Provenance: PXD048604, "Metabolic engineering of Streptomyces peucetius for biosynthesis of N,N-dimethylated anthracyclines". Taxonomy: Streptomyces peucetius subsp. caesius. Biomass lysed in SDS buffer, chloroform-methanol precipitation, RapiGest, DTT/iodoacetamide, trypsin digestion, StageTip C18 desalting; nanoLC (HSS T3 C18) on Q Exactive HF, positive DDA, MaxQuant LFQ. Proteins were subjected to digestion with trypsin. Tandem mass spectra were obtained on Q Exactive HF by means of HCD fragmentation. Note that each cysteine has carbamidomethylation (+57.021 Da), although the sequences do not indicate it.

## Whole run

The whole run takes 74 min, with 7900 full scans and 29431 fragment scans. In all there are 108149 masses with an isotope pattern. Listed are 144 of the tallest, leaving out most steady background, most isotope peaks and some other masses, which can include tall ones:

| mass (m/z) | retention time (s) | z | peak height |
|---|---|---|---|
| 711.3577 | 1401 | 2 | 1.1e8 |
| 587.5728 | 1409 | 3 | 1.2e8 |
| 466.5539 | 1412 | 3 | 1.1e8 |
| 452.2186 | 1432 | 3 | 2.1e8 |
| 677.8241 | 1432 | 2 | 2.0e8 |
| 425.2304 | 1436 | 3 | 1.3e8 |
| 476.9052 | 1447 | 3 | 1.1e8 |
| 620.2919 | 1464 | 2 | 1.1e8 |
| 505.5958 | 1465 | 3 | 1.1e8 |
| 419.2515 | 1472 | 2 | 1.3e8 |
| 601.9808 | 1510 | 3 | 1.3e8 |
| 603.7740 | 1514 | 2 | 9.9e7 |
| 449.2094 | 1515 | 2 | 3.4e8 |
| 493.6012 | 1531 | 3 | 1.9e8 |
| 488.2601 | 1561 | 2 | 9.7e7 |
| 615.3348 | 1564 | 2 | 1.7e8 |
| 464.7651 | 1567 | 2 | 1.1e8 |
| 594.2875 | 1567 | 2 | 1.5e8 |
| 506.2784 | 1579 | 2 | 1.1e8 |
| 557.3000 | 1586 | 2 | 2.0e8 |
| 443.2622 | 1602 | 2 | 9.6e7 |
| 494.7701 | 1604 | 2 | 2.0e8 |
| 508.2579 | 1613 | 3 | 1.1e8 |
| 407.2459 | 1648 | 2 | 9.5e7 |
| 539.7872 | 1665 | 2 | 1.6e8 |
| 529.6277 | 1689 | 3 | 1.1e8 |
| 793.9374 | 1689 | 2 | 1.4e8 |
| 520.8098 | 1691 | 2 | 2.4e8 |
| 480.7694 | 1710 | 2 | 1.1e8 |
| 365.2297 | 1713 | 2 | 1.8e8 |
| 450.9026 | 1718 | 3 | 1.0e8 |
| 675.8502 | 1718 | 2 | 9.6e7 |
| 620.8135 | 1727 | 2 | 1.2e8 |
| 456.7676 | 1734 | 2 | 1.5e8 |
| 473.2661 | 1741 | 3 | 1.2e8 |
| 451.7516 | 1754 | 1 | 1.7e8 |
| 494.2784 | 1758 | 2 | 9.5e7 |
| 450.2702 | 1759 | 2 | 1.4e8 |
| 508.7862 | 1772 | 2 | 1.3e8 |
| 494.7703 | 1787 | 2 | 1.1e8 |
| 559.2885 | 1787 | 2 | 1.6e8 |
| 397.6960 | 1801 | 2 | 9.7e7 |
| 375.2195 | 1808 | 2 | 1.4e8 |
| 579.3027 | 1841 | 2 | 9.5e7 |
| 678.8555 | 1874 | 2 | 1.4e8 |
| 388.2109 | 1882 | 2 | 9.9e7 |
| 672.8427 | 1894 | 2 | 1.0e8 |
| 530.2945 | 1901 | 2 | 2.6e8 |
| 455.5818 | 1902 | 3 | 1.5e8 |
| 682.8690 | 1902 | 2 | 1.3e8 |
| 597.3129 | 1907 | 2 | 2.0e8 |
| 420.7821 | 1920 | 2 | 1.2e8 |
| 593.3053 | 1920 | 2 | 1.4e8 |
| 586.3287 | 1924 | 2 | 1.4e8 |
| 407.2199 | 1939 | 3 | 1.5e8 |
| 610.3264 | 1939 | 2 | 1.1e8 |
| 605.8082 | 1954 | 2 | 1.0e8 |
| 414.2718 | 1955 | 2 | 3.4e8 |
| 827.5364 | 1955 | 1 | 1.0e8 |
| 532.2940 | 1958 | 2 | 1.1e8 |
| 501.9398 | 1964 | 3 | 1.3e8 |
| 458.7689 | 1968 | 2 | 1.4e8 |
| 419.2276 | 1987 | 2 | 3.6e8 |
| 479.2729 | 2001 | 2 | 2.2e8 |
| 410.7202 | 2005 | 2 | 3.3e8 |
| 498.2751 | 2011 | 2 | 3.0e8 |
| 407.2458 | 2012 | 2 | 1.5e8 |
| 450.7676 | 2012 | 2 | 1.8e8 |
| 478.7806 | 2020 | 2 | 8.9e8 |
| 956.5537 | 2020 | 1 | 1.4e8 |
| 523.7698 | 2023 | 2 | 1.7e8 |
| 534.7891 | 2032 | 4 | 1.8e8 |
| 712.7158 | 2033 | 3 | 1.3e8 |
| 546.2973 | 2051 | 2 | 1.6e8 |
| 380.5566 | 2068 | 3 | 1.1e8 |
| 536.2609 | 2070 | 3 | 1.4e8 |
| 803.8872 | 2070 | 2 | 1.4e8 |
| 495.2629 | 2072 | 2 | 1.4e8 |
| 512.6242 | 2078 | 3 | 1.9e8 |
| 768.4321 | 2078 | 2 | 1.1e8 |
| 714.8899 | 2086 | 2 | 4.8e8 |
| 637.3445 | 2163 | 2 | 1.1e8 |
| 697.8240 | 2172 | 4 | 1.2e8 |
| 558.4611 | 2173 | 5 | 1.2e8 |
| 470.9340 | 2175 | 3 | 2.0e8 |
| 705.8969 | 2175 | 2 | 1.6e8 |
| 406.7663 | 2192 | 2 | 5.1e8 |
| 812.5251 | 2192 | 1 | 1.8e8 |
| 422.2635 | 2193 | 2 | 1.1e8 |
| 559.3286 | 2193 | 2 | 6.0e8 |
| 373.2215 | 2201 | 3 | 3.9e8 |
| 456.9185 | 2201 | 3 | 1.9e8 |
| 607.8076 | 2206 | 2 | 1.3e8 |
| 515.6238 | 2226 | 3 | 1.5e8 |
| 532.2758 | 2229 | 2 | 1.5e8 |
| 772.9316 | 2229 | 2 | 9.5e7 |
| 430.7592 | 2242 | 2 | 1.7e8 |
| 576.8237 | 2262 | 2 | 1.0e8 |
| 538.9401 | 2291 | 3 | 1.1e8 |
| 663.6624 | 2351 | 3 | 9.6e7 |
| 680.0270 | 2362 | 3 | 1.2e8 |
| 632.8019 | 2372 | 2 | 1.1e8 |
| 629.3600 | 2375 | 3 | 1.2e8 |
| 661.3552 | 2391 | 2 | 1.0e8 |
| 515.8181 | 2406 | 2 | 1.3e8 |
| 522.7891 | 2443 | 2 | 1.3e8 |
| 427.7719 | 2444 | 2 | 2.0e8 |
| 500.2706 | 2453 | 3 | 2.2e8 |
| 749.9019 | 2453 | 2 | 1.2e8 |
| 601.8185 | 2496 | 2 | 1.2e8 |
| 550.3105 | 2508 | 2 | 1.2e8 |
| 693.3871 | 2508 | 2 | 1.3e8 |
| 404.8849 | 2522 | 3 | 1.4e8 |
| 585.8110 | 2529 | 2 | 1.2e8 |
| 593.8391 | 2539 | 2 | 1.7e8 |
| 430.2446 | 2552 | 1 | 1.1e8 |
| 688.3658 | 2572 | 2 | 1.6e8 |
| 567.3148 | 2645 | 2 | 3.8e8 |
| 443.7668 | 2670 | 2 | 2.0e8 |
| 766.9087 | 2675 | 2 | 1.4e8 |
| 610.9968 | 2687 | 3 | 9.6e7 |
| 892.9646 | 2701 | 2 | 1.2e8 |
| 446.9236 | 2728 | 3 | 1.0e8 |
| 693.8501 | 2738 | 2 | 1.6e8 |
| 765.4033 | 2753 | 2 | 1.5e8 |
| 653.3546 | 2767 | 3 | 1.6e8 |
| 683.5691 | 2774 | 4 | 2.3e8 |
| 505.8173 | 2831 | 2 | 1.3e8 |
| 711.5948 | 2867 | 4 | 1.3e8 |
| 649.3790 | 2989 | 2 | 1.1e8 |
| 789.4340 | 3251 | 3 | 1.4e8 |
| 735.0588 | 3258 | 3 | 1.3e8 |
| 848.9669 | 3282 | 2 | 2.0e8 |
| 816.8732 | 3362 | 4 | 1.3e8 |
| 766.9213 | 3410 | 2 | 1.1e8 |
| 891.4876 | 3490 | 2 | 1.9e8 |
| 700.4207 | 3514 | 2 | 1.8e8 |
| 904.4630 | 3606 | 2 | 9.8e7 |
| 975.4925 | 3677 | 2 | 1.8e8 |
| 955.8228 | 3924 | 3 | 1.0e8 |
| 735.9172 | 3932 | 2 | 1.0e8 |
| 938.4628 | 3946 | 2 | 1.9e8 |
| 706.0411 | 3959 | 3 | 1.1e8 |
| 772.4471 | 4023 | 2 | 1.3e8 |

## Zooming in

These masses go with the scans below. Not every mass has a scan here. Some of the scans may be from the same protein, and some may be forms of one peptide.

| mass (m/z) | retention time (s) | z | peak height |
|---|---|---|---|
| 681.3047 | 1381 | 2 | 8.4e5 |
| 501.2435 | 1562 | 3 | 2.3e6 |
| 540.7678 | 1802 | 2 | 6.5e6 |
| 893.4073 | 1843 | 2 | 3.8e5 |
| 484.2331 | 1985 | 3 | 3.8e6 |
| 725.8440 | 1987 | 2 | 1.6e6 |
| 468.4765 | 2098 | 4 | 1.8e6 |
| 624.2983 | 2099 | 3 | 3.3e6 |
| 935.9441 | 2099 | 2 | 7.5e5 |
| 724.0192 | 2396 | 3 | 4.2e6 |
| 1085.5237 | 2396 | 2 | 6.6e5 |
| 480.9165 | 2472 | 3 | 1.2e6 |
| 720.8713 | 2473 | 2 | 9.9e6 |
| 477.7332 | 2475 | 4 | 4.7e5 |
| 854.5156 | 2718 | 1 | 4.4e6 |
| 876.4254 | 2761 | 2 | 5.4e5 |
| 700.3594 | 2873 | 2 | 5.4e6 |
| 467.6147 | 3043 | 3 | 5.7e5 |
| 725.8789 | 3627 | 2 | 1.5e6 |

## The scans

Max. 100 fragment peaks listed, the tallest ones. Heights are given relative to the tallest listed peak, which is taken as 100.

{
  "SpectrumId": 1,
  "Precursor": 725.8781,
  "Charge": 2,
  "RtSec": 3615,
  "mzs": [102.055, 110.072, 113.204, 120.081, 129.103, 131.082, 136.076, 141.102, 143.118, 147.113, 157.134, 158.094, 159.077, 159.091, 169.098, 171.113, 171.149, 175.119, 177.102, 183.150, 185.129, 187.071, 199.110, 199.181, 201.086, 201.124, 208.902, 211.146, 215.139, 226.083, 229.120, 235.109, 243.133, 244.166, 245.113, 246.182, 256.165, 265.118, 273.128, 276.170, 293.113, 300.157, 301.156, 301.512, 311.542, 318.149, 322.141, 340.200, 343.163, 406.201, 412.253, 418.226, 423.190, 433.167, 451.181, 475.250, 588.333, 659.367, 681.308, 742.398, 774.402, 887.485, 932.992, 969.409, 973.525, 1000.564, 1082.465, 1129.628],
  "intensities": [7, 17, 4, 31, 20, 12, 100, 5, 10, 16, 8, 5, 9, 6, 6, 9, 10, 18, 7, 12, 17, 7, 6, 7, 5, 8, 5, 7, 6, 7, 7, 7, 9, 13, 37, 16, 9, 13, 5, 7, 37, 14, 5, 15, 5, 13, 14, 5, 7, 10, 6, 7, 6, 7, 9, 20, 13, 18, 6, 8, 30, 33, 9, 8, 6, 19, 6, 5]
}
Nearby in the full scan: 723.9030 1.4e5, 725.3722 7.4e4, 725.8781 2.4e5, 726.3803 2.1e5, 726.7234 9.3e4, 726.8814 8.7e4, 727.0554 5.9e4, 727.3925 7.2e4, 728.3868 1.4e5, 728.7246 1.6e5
Top candidate: SAYELLDALGGDVK [confident]
Ions assigned:
147.113: y1 +K
246.182: y2 +V
418.226: y4 +GD
475.250: y5 +G
588.333: y6 +L
659.367: y7 +A
774.402: y8 +D
887.485: y9 +L
1000.564: y10 +L
1129.628: y11 +E
159.077: b2 +SA
322.141: b3 +Y
451.181: b4 +E
129.103: y1-H2O
433.167: b4-H2O
131.082: a2
423.190: a4
300.157: LDA internal
343.163: LGGD internal
406.201: YEL internal
102.055: immonium E
136.076: immonium Y

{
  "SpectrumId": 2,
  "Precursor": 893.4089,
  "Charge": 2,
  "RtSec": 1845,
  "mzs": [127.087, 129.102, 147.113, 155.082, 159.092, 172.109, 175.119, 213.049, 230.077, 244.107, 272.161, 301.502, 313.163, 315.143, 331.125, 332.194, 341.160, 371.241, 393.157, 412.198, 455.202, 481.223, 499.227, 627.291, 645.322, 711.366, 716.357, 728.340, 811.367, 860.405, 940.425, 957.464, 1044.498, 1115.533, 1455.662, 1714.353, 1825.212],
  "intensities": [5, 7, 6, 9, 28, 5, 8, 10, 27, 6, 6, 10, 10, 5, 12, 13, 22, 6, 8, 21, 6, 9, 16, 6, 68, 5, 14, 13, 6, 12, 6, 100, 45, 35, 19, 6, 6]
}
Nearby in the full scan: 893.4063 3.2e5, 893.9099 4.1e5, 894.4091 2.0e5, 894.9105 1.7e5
Top candidate: NDTPGWASPGSAPSEGQK [confident]
Ions assigned:
147.113: y1 +K
332.194: y3 +GQ
645.322: y6 +PSE
716.357: y7 +A
860.405: y9 +GS
957.464: y10 +P
1044.498: y11 +S
1115.533: y12 +A
728.340: y15++ +PGW
230.077: b2 +ND
331.125: b3 +T
129.102: y1-H2O
940.425: y10-NH3
213.049: b2-NH3
127.087: PG-CO internal
155.082: PG internal
244.107: GW internal
315.143: GWA internal
341.160: PGW internal
412.198: PGWA internal
499.227: PGWAS internal
159.092: immonium W

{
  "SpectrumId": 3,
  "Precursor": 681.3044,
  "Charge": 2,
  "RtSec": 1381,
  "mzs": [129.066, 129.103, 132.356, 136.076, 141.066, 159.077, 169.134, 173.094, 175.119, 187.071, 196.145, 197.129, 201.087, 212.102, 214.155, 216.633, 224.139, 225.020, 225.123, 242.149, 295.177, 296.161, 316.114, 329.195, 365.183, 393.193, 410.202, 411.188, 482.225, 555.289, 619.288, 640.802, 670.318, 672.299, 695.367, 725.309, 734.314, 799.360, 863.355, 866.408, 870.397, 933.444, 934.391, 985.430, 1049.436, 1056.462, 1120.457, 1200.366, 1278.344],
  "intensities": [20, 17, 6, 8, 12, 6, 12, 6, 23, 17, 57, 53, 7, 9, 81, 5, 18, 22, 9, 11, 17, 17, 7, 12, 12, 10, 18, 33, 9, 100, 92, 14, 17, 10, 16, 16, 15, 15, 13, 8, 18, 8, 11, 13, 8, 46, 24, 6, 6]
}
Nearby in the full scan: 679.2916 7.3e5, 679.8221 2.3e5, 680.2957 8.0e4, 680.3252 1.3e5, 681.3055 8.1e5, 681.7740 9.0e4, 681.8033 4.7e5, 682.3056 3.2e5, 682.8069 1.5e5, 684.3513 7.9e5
Top candidate: QIADAEDPEAM[+15.9949]R [confident]
Ions assigned:
175.119: y1 +R
393.193: y3 +AM[+15.9949]
619.288: y5 +PE
734.314: y6 +D
863.355: y7 +E
934.391: y8 +A
1120.457: y10 +AD
242.149: b2 +QI
329.195: y3-CH4SO
555.289: y5-CH4SO
670.318: y6-CH4SO
799.360: y7-CH4SO
870.397: y8-CH4SO
1056.462: y10-CH4SO
224.139: b2-H2O
225.123: b2-NH3
295.177: b3-H2O
296.161: b3-NH3
410.202: b4-H2O
411.188: b4-NH3
482.225: b5-NH3
725.309: b7-H2O
214.155: a2
672.299: precursor-H2O++
159.077: AD-CO internal
173.094: AE-CO internal
187.071: AD internal
201.087: AE internal
316.114: DAE internal

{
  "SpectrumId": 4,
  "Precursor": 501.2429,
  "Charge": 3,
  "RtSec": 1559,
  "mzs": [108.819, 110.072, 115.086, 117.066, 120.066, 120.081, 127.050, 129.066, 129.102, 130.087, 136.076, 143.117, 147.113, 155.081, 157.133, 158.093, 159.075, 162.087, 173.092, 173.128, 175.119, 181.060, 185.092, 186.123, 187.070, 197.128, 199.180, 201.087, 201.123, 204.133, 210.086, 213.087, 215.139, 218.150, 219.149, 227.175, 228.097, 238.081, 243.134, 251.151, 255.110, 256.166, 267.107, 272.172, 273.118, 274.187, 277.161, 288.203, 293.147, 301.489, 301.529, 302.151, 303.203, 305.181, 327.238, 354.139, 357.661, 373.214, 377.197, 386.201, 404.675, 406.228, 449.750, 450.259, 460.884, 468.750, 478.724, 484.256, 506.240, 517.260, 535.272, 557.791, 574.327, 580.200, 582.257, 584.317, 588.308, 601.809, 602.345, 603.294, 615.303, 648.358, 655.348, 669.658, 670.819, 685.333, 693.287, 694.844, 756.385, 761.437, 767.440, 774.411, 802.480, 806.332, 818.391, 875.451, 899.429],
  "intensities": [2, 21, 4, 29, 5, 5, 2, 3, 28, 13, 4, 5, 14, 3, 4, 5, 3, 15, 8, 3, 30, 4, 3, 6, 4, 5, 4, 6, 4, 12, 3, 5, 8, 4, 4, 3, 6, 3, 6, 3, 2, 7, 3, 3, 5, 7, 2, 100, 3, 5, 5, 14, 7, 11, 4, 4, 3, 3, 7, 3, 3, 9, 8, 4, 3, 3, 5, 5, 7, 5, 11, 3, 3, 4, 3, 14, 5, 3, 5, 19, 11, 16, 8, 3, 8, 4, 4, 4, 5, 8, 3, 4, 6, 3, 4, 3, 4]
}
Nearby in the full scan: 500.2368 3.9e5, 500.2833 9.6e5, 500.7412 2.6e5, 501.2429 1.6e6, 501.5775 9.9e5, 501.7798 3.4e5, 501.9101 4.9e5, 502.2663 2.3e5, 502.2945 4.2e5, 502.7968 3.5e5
Top candidate: RQIADAEDPEAMR [confident]
Ions assigned:
175.119: y1 +R
377.197: y3 +AM
506.240: y4 +E
603.294: y5 +P
302.151: y5++
584.317: b5
655.348: b6 +A
899.429: b8 +ED
158.093: y1-NH3
293.147: y5-H2O++

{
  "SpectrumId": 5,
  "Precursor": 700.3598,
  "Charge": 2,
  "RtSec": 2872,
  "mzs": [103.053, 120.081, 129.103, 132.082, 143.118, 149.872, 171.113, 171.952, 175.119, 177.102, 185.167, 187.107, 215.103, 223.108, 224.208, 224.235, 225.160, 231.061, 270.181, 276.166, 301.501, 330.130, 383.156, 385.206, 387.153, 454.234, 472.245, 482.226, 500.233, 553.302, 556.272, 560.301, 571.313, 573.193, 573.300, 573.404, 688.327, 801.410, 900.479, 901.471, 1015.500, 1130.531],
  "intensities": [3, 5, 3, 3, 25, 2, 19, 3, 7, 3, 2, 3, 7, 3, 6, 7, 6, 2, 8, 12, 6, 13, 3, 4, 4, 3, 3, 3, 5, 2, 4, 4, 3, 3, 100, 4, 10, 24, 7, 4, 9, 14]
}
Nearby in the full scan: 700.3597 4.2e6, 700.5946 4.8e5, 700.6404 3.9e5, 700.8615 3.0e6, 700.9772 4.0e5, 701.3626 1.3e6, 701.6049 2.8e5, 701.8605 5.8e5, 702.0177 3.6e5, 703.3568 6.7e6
Top candidate: GLVDDVIDPAETR [confident]
Ions assigned:
175.119: y1 +R
276.166: y2 +T
573.300: y5 +PAE
688.327: y6 +D
801.410: y7 +I
900.479: y8 +V
1015.500: y9 +D
1130.531: y10 +D
171.113: b2 +GL
270.181: b3 +V
385.206: b4 +D
500.233: b5 +D
556.272: y5-NH3
482.226: b5-H2O
143.118: a2
187.107: VD-CO internal
215.103: VD internal
231.061: DD internal
330.130: VDD internal

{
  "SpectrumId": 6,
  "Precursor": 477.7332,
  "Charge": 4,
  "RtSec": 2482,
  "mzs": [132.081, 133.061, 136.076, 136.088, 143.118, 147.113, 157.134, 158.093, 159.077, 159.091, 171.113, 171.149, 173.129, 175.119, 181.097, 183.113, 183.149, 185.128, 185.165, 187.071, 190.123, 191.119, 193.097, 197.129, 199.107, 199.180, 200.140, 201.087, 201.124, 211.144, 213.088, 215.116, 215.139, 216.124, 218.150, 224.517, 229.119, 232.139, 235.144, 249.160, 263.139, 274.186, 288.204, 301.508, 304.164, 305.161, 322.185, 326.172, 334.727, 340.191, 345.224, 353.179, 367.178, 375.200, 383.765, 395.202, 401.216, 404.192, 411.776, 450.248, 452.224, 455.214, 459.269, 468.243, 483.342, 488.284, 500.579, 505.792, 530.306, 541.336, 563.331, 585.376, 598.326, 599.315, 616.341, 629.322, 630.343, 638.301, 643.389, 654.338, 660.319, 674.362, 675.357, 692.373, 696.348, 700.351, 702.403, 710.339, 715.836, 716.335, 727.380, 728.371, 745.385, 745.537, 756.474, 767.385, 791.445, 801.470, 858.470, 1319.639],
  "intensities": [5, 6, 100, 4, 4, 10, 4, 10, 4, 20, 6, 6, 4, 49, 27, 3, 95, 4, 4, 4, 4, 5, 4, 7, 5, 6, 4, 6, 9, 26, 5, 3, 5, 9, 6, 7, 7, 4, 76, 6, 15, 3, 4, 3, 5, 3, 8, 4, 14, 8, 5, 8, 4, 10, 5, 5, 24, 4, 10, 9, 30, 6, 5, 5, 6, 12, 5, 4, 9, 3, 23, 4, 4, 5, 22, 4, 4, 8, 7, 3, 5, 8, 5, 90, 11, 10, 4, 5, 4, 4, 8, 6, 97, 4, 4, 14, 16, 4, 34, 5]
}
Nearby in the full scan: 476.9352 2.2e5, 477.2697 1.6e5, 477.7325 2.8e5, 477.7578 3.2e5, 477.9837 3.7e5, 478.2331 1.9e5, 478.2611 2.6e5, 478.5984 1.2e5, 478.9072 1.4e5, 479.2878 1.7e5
Top candidate: no peptide assigned

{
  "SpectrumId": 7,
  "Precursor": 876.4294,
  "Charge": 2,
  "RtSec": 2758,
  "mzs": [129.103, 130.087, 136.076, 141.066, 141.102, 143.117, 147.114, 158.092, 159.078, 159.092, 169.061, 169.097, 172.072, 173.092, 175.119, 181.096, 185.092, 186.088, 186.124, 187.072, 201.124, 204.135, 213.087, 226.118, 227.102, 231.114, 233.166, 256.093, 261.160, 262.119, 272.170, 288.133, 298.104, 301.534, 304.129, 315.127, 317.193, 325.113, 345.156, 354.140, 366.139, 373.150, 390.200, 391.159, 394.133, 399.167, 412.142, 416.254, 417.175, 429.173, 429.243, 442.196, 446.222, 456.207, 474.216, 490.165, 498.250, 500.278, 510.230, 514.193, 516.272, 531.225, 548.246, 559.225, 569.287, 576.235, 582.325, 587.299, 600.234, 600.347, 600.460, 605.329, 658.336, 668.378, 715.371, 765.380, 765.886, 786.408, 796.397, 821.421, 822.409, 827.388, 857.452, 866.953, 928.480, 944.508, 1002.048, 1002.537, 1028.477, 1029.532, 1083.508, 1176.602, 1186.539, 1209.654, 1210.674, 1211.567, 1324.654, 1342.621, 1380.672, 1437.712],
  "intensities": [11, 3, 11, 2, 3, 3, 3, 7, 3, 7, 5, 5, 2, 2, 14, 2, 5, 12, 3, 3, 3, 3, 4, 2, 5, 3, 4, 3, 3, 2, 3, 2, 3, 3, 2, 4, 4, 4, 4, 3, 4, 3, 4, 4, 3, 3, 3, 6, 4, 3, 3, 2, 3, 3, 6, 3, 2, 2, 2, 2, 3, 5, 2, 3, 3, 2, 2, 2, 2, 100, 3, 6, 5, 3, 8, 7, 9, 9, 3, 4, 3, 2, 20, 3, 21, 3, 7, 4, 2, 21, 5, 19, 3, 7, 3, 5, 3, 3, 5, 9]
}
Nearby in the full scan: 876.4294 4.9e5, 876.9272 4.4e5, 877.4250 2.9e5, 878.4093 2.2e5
Top candidate: NAEGGFFTAAADPSVAAR [fairly confident]
Ions assigned:
175.119: y1 +R
317.193: y3 +AA
416.254: y4 +V
600.347: y6 +PS
715.371: y7 +D
786.408: y8 +A
857.452: y9 +A
928.480: y10 +A
1029.532: y11 +T
1176.602: y12 +F
1380.672: y14 +GF
1437.712: y15 +G
186.088: b2 +NA
315.127: b3 +E
429.173: b5 +GG
576.235: b6 +F
582.325: y6-H2O
169.061: b2-NH3
298.104: b3-NH3
354.140: b4-H2O
412.142: b5-NH3
158.092: a2
548.246: a6
159.078: EG-CO internal
173.092: TA internal
185.092: PS internal
187.072: EG internal
213.087: DP internal
262.119: GGF internal
391.159: EGGF internal

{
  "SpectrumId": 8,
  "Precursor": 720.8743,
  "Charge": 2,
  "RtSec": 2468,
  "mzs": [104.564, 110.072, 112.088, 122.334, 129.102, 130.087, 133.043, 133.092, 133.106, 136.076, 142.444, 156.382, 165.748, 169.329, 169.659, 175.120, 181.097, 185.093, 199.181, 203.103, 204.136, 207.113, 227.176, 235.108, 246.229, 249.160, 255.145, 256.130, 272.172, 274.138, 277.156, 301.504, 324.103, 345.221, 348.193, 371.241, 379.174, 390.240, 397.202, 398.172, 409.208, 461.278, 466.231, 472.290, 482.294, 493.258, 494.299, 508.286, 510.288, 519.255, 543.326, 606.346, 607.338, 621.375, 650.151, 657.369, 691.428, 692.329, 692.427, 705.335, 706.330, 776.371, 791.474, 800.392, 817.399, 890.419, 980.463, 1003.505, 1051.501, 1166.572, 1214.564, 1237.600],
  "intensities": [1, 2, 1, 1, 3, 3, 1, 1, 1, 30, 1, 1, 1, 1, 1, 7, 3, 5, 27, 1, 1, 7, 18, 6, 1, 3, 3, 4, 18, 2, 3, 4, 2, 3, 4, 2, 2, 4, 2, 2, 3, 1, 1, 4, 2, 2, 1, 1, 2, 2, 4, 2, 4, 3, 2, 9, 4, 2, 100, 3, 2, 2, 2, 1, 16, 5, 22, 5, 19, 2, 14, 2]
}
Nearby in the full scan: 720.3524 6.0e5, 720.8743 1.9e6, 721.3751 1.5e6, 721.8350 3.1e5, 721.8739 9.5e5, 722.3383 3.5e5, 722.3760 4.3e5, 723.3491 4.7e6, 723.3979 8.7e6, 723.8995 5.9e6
Top candidate: LLYAYCNATVPR [confident]
Ions assigned:
175.120: y1 +R
272.172: y2 +P
371.241: y3 +V
472.290: y4 +T
543.326: y5 +A
657.369: y6 +N
817.399: y7 +C
409.208: y7++
980.463: y8 +Y
1051.501: y9 +A
1214.564: y10 +Y
227.176: b2 +LL
390.240: b3 +Y
461.278: b4 +A
255.145: y2-NH3
199.181: a2
207.113: YA-CO internal
235.108: YA internal
249.160: LY-CO internal
277.156: LY internal
324.103: YC internal
348.193: LYA internal
398.172: YAY internal
112.088: immonium R-NH3
133.043: immonium C(cam)
136.076: immonium Y
Looks chimeric with: TTAYLNAWSQER (2+), giving b2 203.103, b3 274.138, y4 519.255, y5 705.335, y6 776.371, y7 890.419, y10 1237.600

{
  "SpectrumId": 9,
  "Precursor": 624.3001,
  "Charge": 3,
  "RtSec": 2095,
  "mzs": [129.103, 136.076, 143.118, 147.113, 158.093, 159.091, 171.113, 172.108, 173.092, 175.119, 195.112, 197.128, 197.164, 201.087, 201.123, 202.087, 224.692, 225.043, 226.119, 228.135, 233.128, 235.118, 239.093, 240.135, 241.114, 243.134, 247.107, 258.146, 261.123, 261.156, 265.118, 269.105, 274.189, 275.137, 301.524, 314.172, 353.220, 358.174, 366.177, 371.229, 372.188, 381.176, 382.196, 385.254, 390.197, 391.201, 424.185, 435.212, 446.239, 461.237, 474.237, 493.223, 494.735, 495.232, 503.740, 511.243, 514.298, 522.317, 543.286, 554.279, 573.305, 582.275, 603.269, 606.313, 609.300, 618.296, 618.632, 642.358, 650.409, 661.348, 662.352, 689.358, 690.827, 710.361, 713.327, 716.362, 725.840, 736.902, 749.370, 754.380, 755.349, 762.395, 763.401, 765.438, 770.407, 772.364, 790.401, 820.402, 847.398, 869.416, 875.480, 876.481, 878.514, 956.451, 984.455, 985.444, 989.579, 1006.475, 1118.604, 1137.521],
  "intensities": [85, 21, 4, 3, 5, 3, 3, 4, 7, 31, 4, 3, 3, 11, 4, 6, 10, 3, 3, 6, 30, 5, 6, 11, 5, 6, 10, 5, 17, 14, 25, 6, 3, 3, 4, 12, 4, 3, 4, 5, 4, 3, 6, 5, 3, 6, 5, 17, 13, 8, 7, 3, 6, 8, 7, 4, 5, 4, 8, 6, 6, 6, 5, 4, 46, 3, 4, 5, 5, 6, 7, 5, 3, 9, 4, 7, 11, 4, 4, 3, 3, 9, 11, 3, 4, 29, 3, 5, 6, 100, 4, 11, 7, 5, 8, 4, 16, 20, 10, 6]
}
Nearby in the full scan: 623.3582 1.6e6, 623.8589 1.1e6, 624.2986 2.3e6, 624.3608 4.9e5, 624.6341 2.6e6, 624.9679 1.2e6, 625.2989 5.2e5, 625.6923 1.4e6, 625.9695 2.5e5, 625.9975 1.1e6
Top candidate: EYKAELMHPYYAAER [confident]
Ions assigned:
175.119: y1 +R
446.239: y4 +AAE
609.300: y5 +Y
772.364: y6 +Y
869.416: y7 +P
435.212: y7++
1006.475: y8 +H
503.740: y8++
1137.521: y9 +M
725.840: y12++ +AEL
713.327: b11++
158.093: y1-NH3
358.174: y3-NH3
494.735: y8-H2O++
495.232: y8-NH3++
474.237: b4-H2O
716.362: b6-H2O
847.398: b7-H2O
984.455: b8-H2O
985.444: b8-NH3
493.223: b8-NH3++
265.118: a2
618.296: precursor-H2O+++
173.092: AE-CO internal
201.087: AE internal
233.128: PY-CO internal
235.118: HP internal
241.114: MH-CO internal
243.134: EL internal
261.123: PY internal
269.105: MH internal
314.172: AEL internal
424.185: PYY internal
136.076: immonium Y
618.632: precursor-H2O+++ isotope
Looks chimeric with: KELLTSIAEGGK (2+), giving y1 147.113, b2 258.146, y3 261.156, b3 371.229, y4 390.197, y5 461.237, y7 661.348, y8 762.395, y9 875.480

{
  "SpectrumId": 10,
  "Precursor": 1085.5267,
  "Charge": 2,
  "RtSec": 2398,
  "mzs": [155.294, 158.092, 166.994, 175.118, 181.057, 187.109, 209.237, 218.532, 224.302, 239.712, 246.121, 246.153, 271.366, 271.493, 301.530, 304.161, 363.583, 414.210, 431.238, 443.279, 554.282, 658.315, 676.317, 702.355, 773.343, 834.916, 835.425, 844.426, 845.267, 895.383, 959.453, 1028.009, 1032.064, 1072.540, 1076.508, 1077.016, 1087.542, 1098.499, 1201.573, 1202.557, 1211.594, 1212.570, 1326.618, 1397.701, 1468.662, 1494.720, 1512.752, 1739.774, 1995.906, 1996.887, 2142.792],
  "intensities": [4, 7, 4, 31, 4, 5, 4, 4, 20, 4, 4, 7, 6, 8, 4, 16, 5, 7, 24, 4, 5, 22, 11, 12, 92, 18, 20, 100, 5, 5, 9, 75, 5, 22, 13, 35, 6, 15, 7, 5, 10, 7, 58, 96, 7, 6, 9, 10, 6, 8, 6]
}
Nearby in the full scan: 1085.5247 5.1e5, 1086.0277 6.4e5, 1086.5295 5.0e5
Top candidate: DVSAERDPVEIDAAAAENAAR [confident]
Ions assigned:
175.118: y1 +R
246.153: y2 +A
431.238: y4 +NA
702.355: y7 +AAE
844.426: y9 +AA
959.453: y10 +D
1072.540: y11 +I
1201.573: y12 +E
1397.701: y14 +PV
1512.752: y15 +D
834.916: y16++ +R
1028.009: y20++
658.315: b6
773.343: b7 +D
1098.499: b10 +PVE
1211.594: b11 +I
1326.618: b12 +D
1468.662: b14 +AA
1739.774: b17 +AAE
1995.906: b20 +NAA
158.092: y1-NH3
414.210: y4-NH3
1494.720: y15-H2O
187.109: a2
1076.508: precursor-H2O++
1077.016: precursor-NH3++
554.282: PVEID internal
835.425: y16++ isotope

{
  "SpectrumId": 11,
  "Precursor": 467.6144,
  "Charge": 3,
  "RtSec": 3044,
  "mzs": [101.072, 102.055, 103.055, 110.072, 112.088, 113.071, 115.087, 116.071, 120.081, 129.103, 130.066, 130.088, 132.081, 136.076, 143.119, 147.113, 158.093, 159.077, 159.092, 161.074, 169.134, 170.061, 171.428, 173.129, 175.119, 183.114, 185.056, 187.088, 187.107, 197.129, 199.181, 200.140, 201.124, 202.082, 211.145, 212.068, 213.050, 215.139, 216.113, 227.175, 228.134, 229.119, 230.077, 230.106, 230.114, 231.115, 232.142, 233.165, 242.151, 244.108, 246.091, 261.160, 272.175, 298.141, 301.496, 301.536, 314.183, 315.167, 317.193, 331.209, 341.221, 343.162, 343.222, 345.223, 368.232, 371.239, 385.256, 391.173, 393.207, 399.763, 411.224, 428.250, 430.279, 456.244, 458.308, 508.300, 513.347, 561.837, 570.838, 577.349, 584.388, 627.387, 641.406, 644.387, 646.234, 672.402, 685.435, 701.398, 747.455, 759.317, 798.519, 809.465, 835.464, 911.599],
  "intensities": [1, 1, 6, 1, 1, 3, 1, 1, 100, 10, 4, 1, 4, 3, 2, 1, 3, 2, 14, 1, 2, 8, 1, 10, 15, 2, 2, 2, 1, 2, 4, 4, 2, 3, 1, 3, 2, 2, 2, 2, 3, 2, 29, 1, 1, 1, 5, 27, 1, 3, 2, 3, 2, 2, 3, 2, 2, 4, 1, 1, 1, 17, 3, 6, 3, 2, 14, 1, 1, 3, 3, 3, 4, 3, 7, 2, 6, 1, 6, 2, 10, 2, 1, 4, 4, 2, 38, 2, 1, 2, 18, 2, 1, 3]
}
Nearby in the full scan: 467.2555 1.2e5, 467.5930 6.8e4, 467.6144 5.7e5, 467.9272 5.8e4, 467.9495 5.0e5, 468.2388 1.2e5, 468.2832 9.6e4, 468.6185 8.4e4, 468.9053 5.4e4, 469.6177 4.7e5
Top candidate: FLDNLITAKPLR [confident]
Ions assigned:
175.119: y1 +R
385.256: y3 +PL
513.347: y4 +K
584.388: y5 +A
685.435: y6 +T
343.222: y6++
798.519: y7 +I
399.763: y7++
911.599: y8 +L
570.838: y10++ +DN
627.387: y11++ +L
261.160: b2 +FL
158.093: y1-NH3
368.232: y3-NH3
561.837: y10-H2O++
233.165: a2
197.129: IT-H2O internal
199.181: LI-CO internal
200.140: AK internal
201.124: LD-CO internal
202.082: DN-CO internal
211.145: PL internal
215.139: IT internal
227.175: LI internal
228.134: NL internal
229.119: LD internal
230.077: DN internal
341.221: NLI internal
343.162: LDN internal
456.244: LDNL internal
112.088: immonium R-NH3
120.081: immonium F
Looks chimeric with: KDDDGDIWLLGR (3+), giving y2 232.142, y3 345.223, y4 458.308, y5 644.387, b6 646.234, b7 759.317

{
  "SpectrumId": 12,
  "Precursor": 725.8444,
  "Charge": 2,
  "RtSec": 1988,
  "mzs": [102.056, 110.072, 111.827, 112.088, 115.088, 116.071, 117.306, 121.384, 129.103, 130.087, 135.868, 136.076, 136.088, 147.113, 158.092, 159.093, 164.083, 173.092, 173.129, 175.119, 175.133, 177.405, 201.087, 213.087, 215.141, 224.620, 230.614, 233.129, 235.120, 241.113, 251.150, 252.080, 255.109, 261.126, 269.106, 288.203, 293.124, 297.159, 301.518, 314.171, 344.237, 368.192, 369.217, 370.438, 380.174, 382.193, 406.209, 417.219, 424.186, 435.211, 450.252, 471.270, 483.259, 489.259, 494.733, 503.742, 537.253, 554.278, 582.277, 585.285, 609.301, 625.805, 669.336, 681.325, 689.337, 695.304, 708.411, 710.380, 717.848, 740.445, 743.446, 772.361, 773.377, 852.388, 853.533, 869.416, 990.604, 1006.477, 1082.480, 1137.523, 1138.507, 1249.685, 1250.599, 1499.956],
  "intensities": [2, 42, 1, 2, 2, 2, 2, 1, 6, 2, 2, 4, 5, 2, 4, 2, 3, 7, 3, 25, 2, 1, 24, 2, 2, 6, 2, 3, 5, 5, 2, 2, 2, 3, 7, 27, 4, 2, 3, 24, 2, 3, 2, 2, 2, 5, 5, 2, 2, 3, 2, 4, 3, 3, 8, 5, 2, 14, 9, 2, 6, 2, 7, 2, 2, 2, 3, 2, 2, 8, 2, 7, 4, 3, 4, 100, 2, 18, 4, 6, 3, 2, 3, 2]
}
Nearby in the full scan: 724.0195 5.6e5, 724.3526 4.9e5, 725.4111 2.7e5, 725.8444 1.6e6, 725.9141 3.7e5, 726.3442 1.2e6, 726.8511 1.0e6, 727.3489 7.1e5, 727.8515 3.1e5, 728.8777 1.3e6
Against scan 9, the neutral mass is about 420.20 Da lighter. Shared peaks include that scan's y1, y5, y6, y7, y7++, y8, y8++ and y9.
Top candidate: AELMHPYYAAER [confident]
Ions assigned:
175.119: y1 +R
609.301: y5
772.361: y6 +Y
869.416: y7 +P
435.211: y7++
1006.477: y8 +H
503.742: y8++
1137.523: y9 +M
1250.599: y10 +L
625.805: y10++
201.087: b2 +AE
314.171: b3 +L
582.277: b5 +MH
158.092: y1-NH3
852.388: y7-NH3
494.733: y8-H2O++
681.325: y11-H2O++
173.092: a2
554.278: a5
233.129: PY-CO internal
235.120: HP internal
241.113: MH-CO internal
261.126: PY internal
269.106: MH internal
382.193: LMH internal
424.186: PYY internal
695.304: PYYAAE internal
102.056: immonium E
110.072: immonium H
112.088: immonium R-NH3
136.076: immonium Y

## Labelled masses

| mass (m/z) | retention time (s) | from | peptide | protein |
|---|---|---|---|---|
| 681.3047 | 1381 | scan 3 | QIADAEDPEAM[+15.9949]R | Acyl-CoA carboxylase subunit beta (A0ABY6IC74) |
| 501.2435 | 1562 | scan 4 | RQIADAEDPEAMR | Acyl-CoA carboxylase subunit beta (A0ABY6IC74) |
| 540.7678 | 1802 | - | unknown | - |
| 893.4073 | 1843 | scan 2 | NDTPGWASPGSAPSEGQK | - |
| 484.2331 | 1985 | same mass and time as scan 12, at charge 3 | AELMHPYYAAER | Acyl-CoA carboxylase subunit beta (A0ABY6IC74) |
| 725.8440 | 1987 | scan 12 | AELMHPYYAAER | Acyl-CoA carboxylase subunit beta (A0ABY6IC74) |
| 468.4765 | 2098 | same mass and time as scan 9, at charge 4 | EYKAELMHPYYAAER | Acyl-CoA carboxylase subunit beta (A0ABY6IC74) |
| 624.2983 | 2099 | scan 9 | EYKAELMHPYYAAER | Acyl-CoA carboxylase subunit beta (A0ABY6IC74) |
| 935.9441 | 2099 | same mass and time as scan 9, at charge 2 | EYKAELMHPYYAAER | Acyl-CoA carboxylase subunit beta (A0ABY6IC74) |
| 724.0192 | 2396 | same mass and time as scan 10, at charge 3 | DVSAERDPVEIDAAAAENAAR | - |
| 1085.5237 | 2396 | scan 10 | DVSAERDPVEIDAAAAENAAR | - |
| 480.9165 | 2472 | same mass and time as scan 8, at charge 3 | LLYAYCNATVPR | Acyl-CoA carboxylase subunit beta (A0ABY6IC74) |
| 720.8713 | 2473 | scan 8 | LLYAYCNATVPR | Acyl-CoA carboxylase subunit beta (A0ABY6IC74) |
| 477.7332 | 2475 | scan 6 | unknown | - |
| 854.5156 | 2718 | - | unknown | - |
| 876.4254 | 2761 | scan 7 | NAEGGFFTAAADPSVAAR | - |
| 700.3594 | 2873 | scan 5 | GLVDDVIDPAETR | Acyl-CoA carboxylase subunit beta (A0ABY6IC74) |
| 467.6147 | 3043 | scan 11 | FLDNLITAKPLR | - |
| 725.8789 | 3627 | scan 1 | SAYELLDALGGDVK | Molybdopterin oxidoreductase family protein (A0ABY6I8A7) |

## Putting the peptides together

- Scans 3, 4, 5, 8, 9 and 12: 6 peptides of Acyl-CoA carboxylase subunit beta (OGH68_26200, A0ABY6IC74). These scans cover residues 395-406, 455-467 and 473-500 of its 527 residues.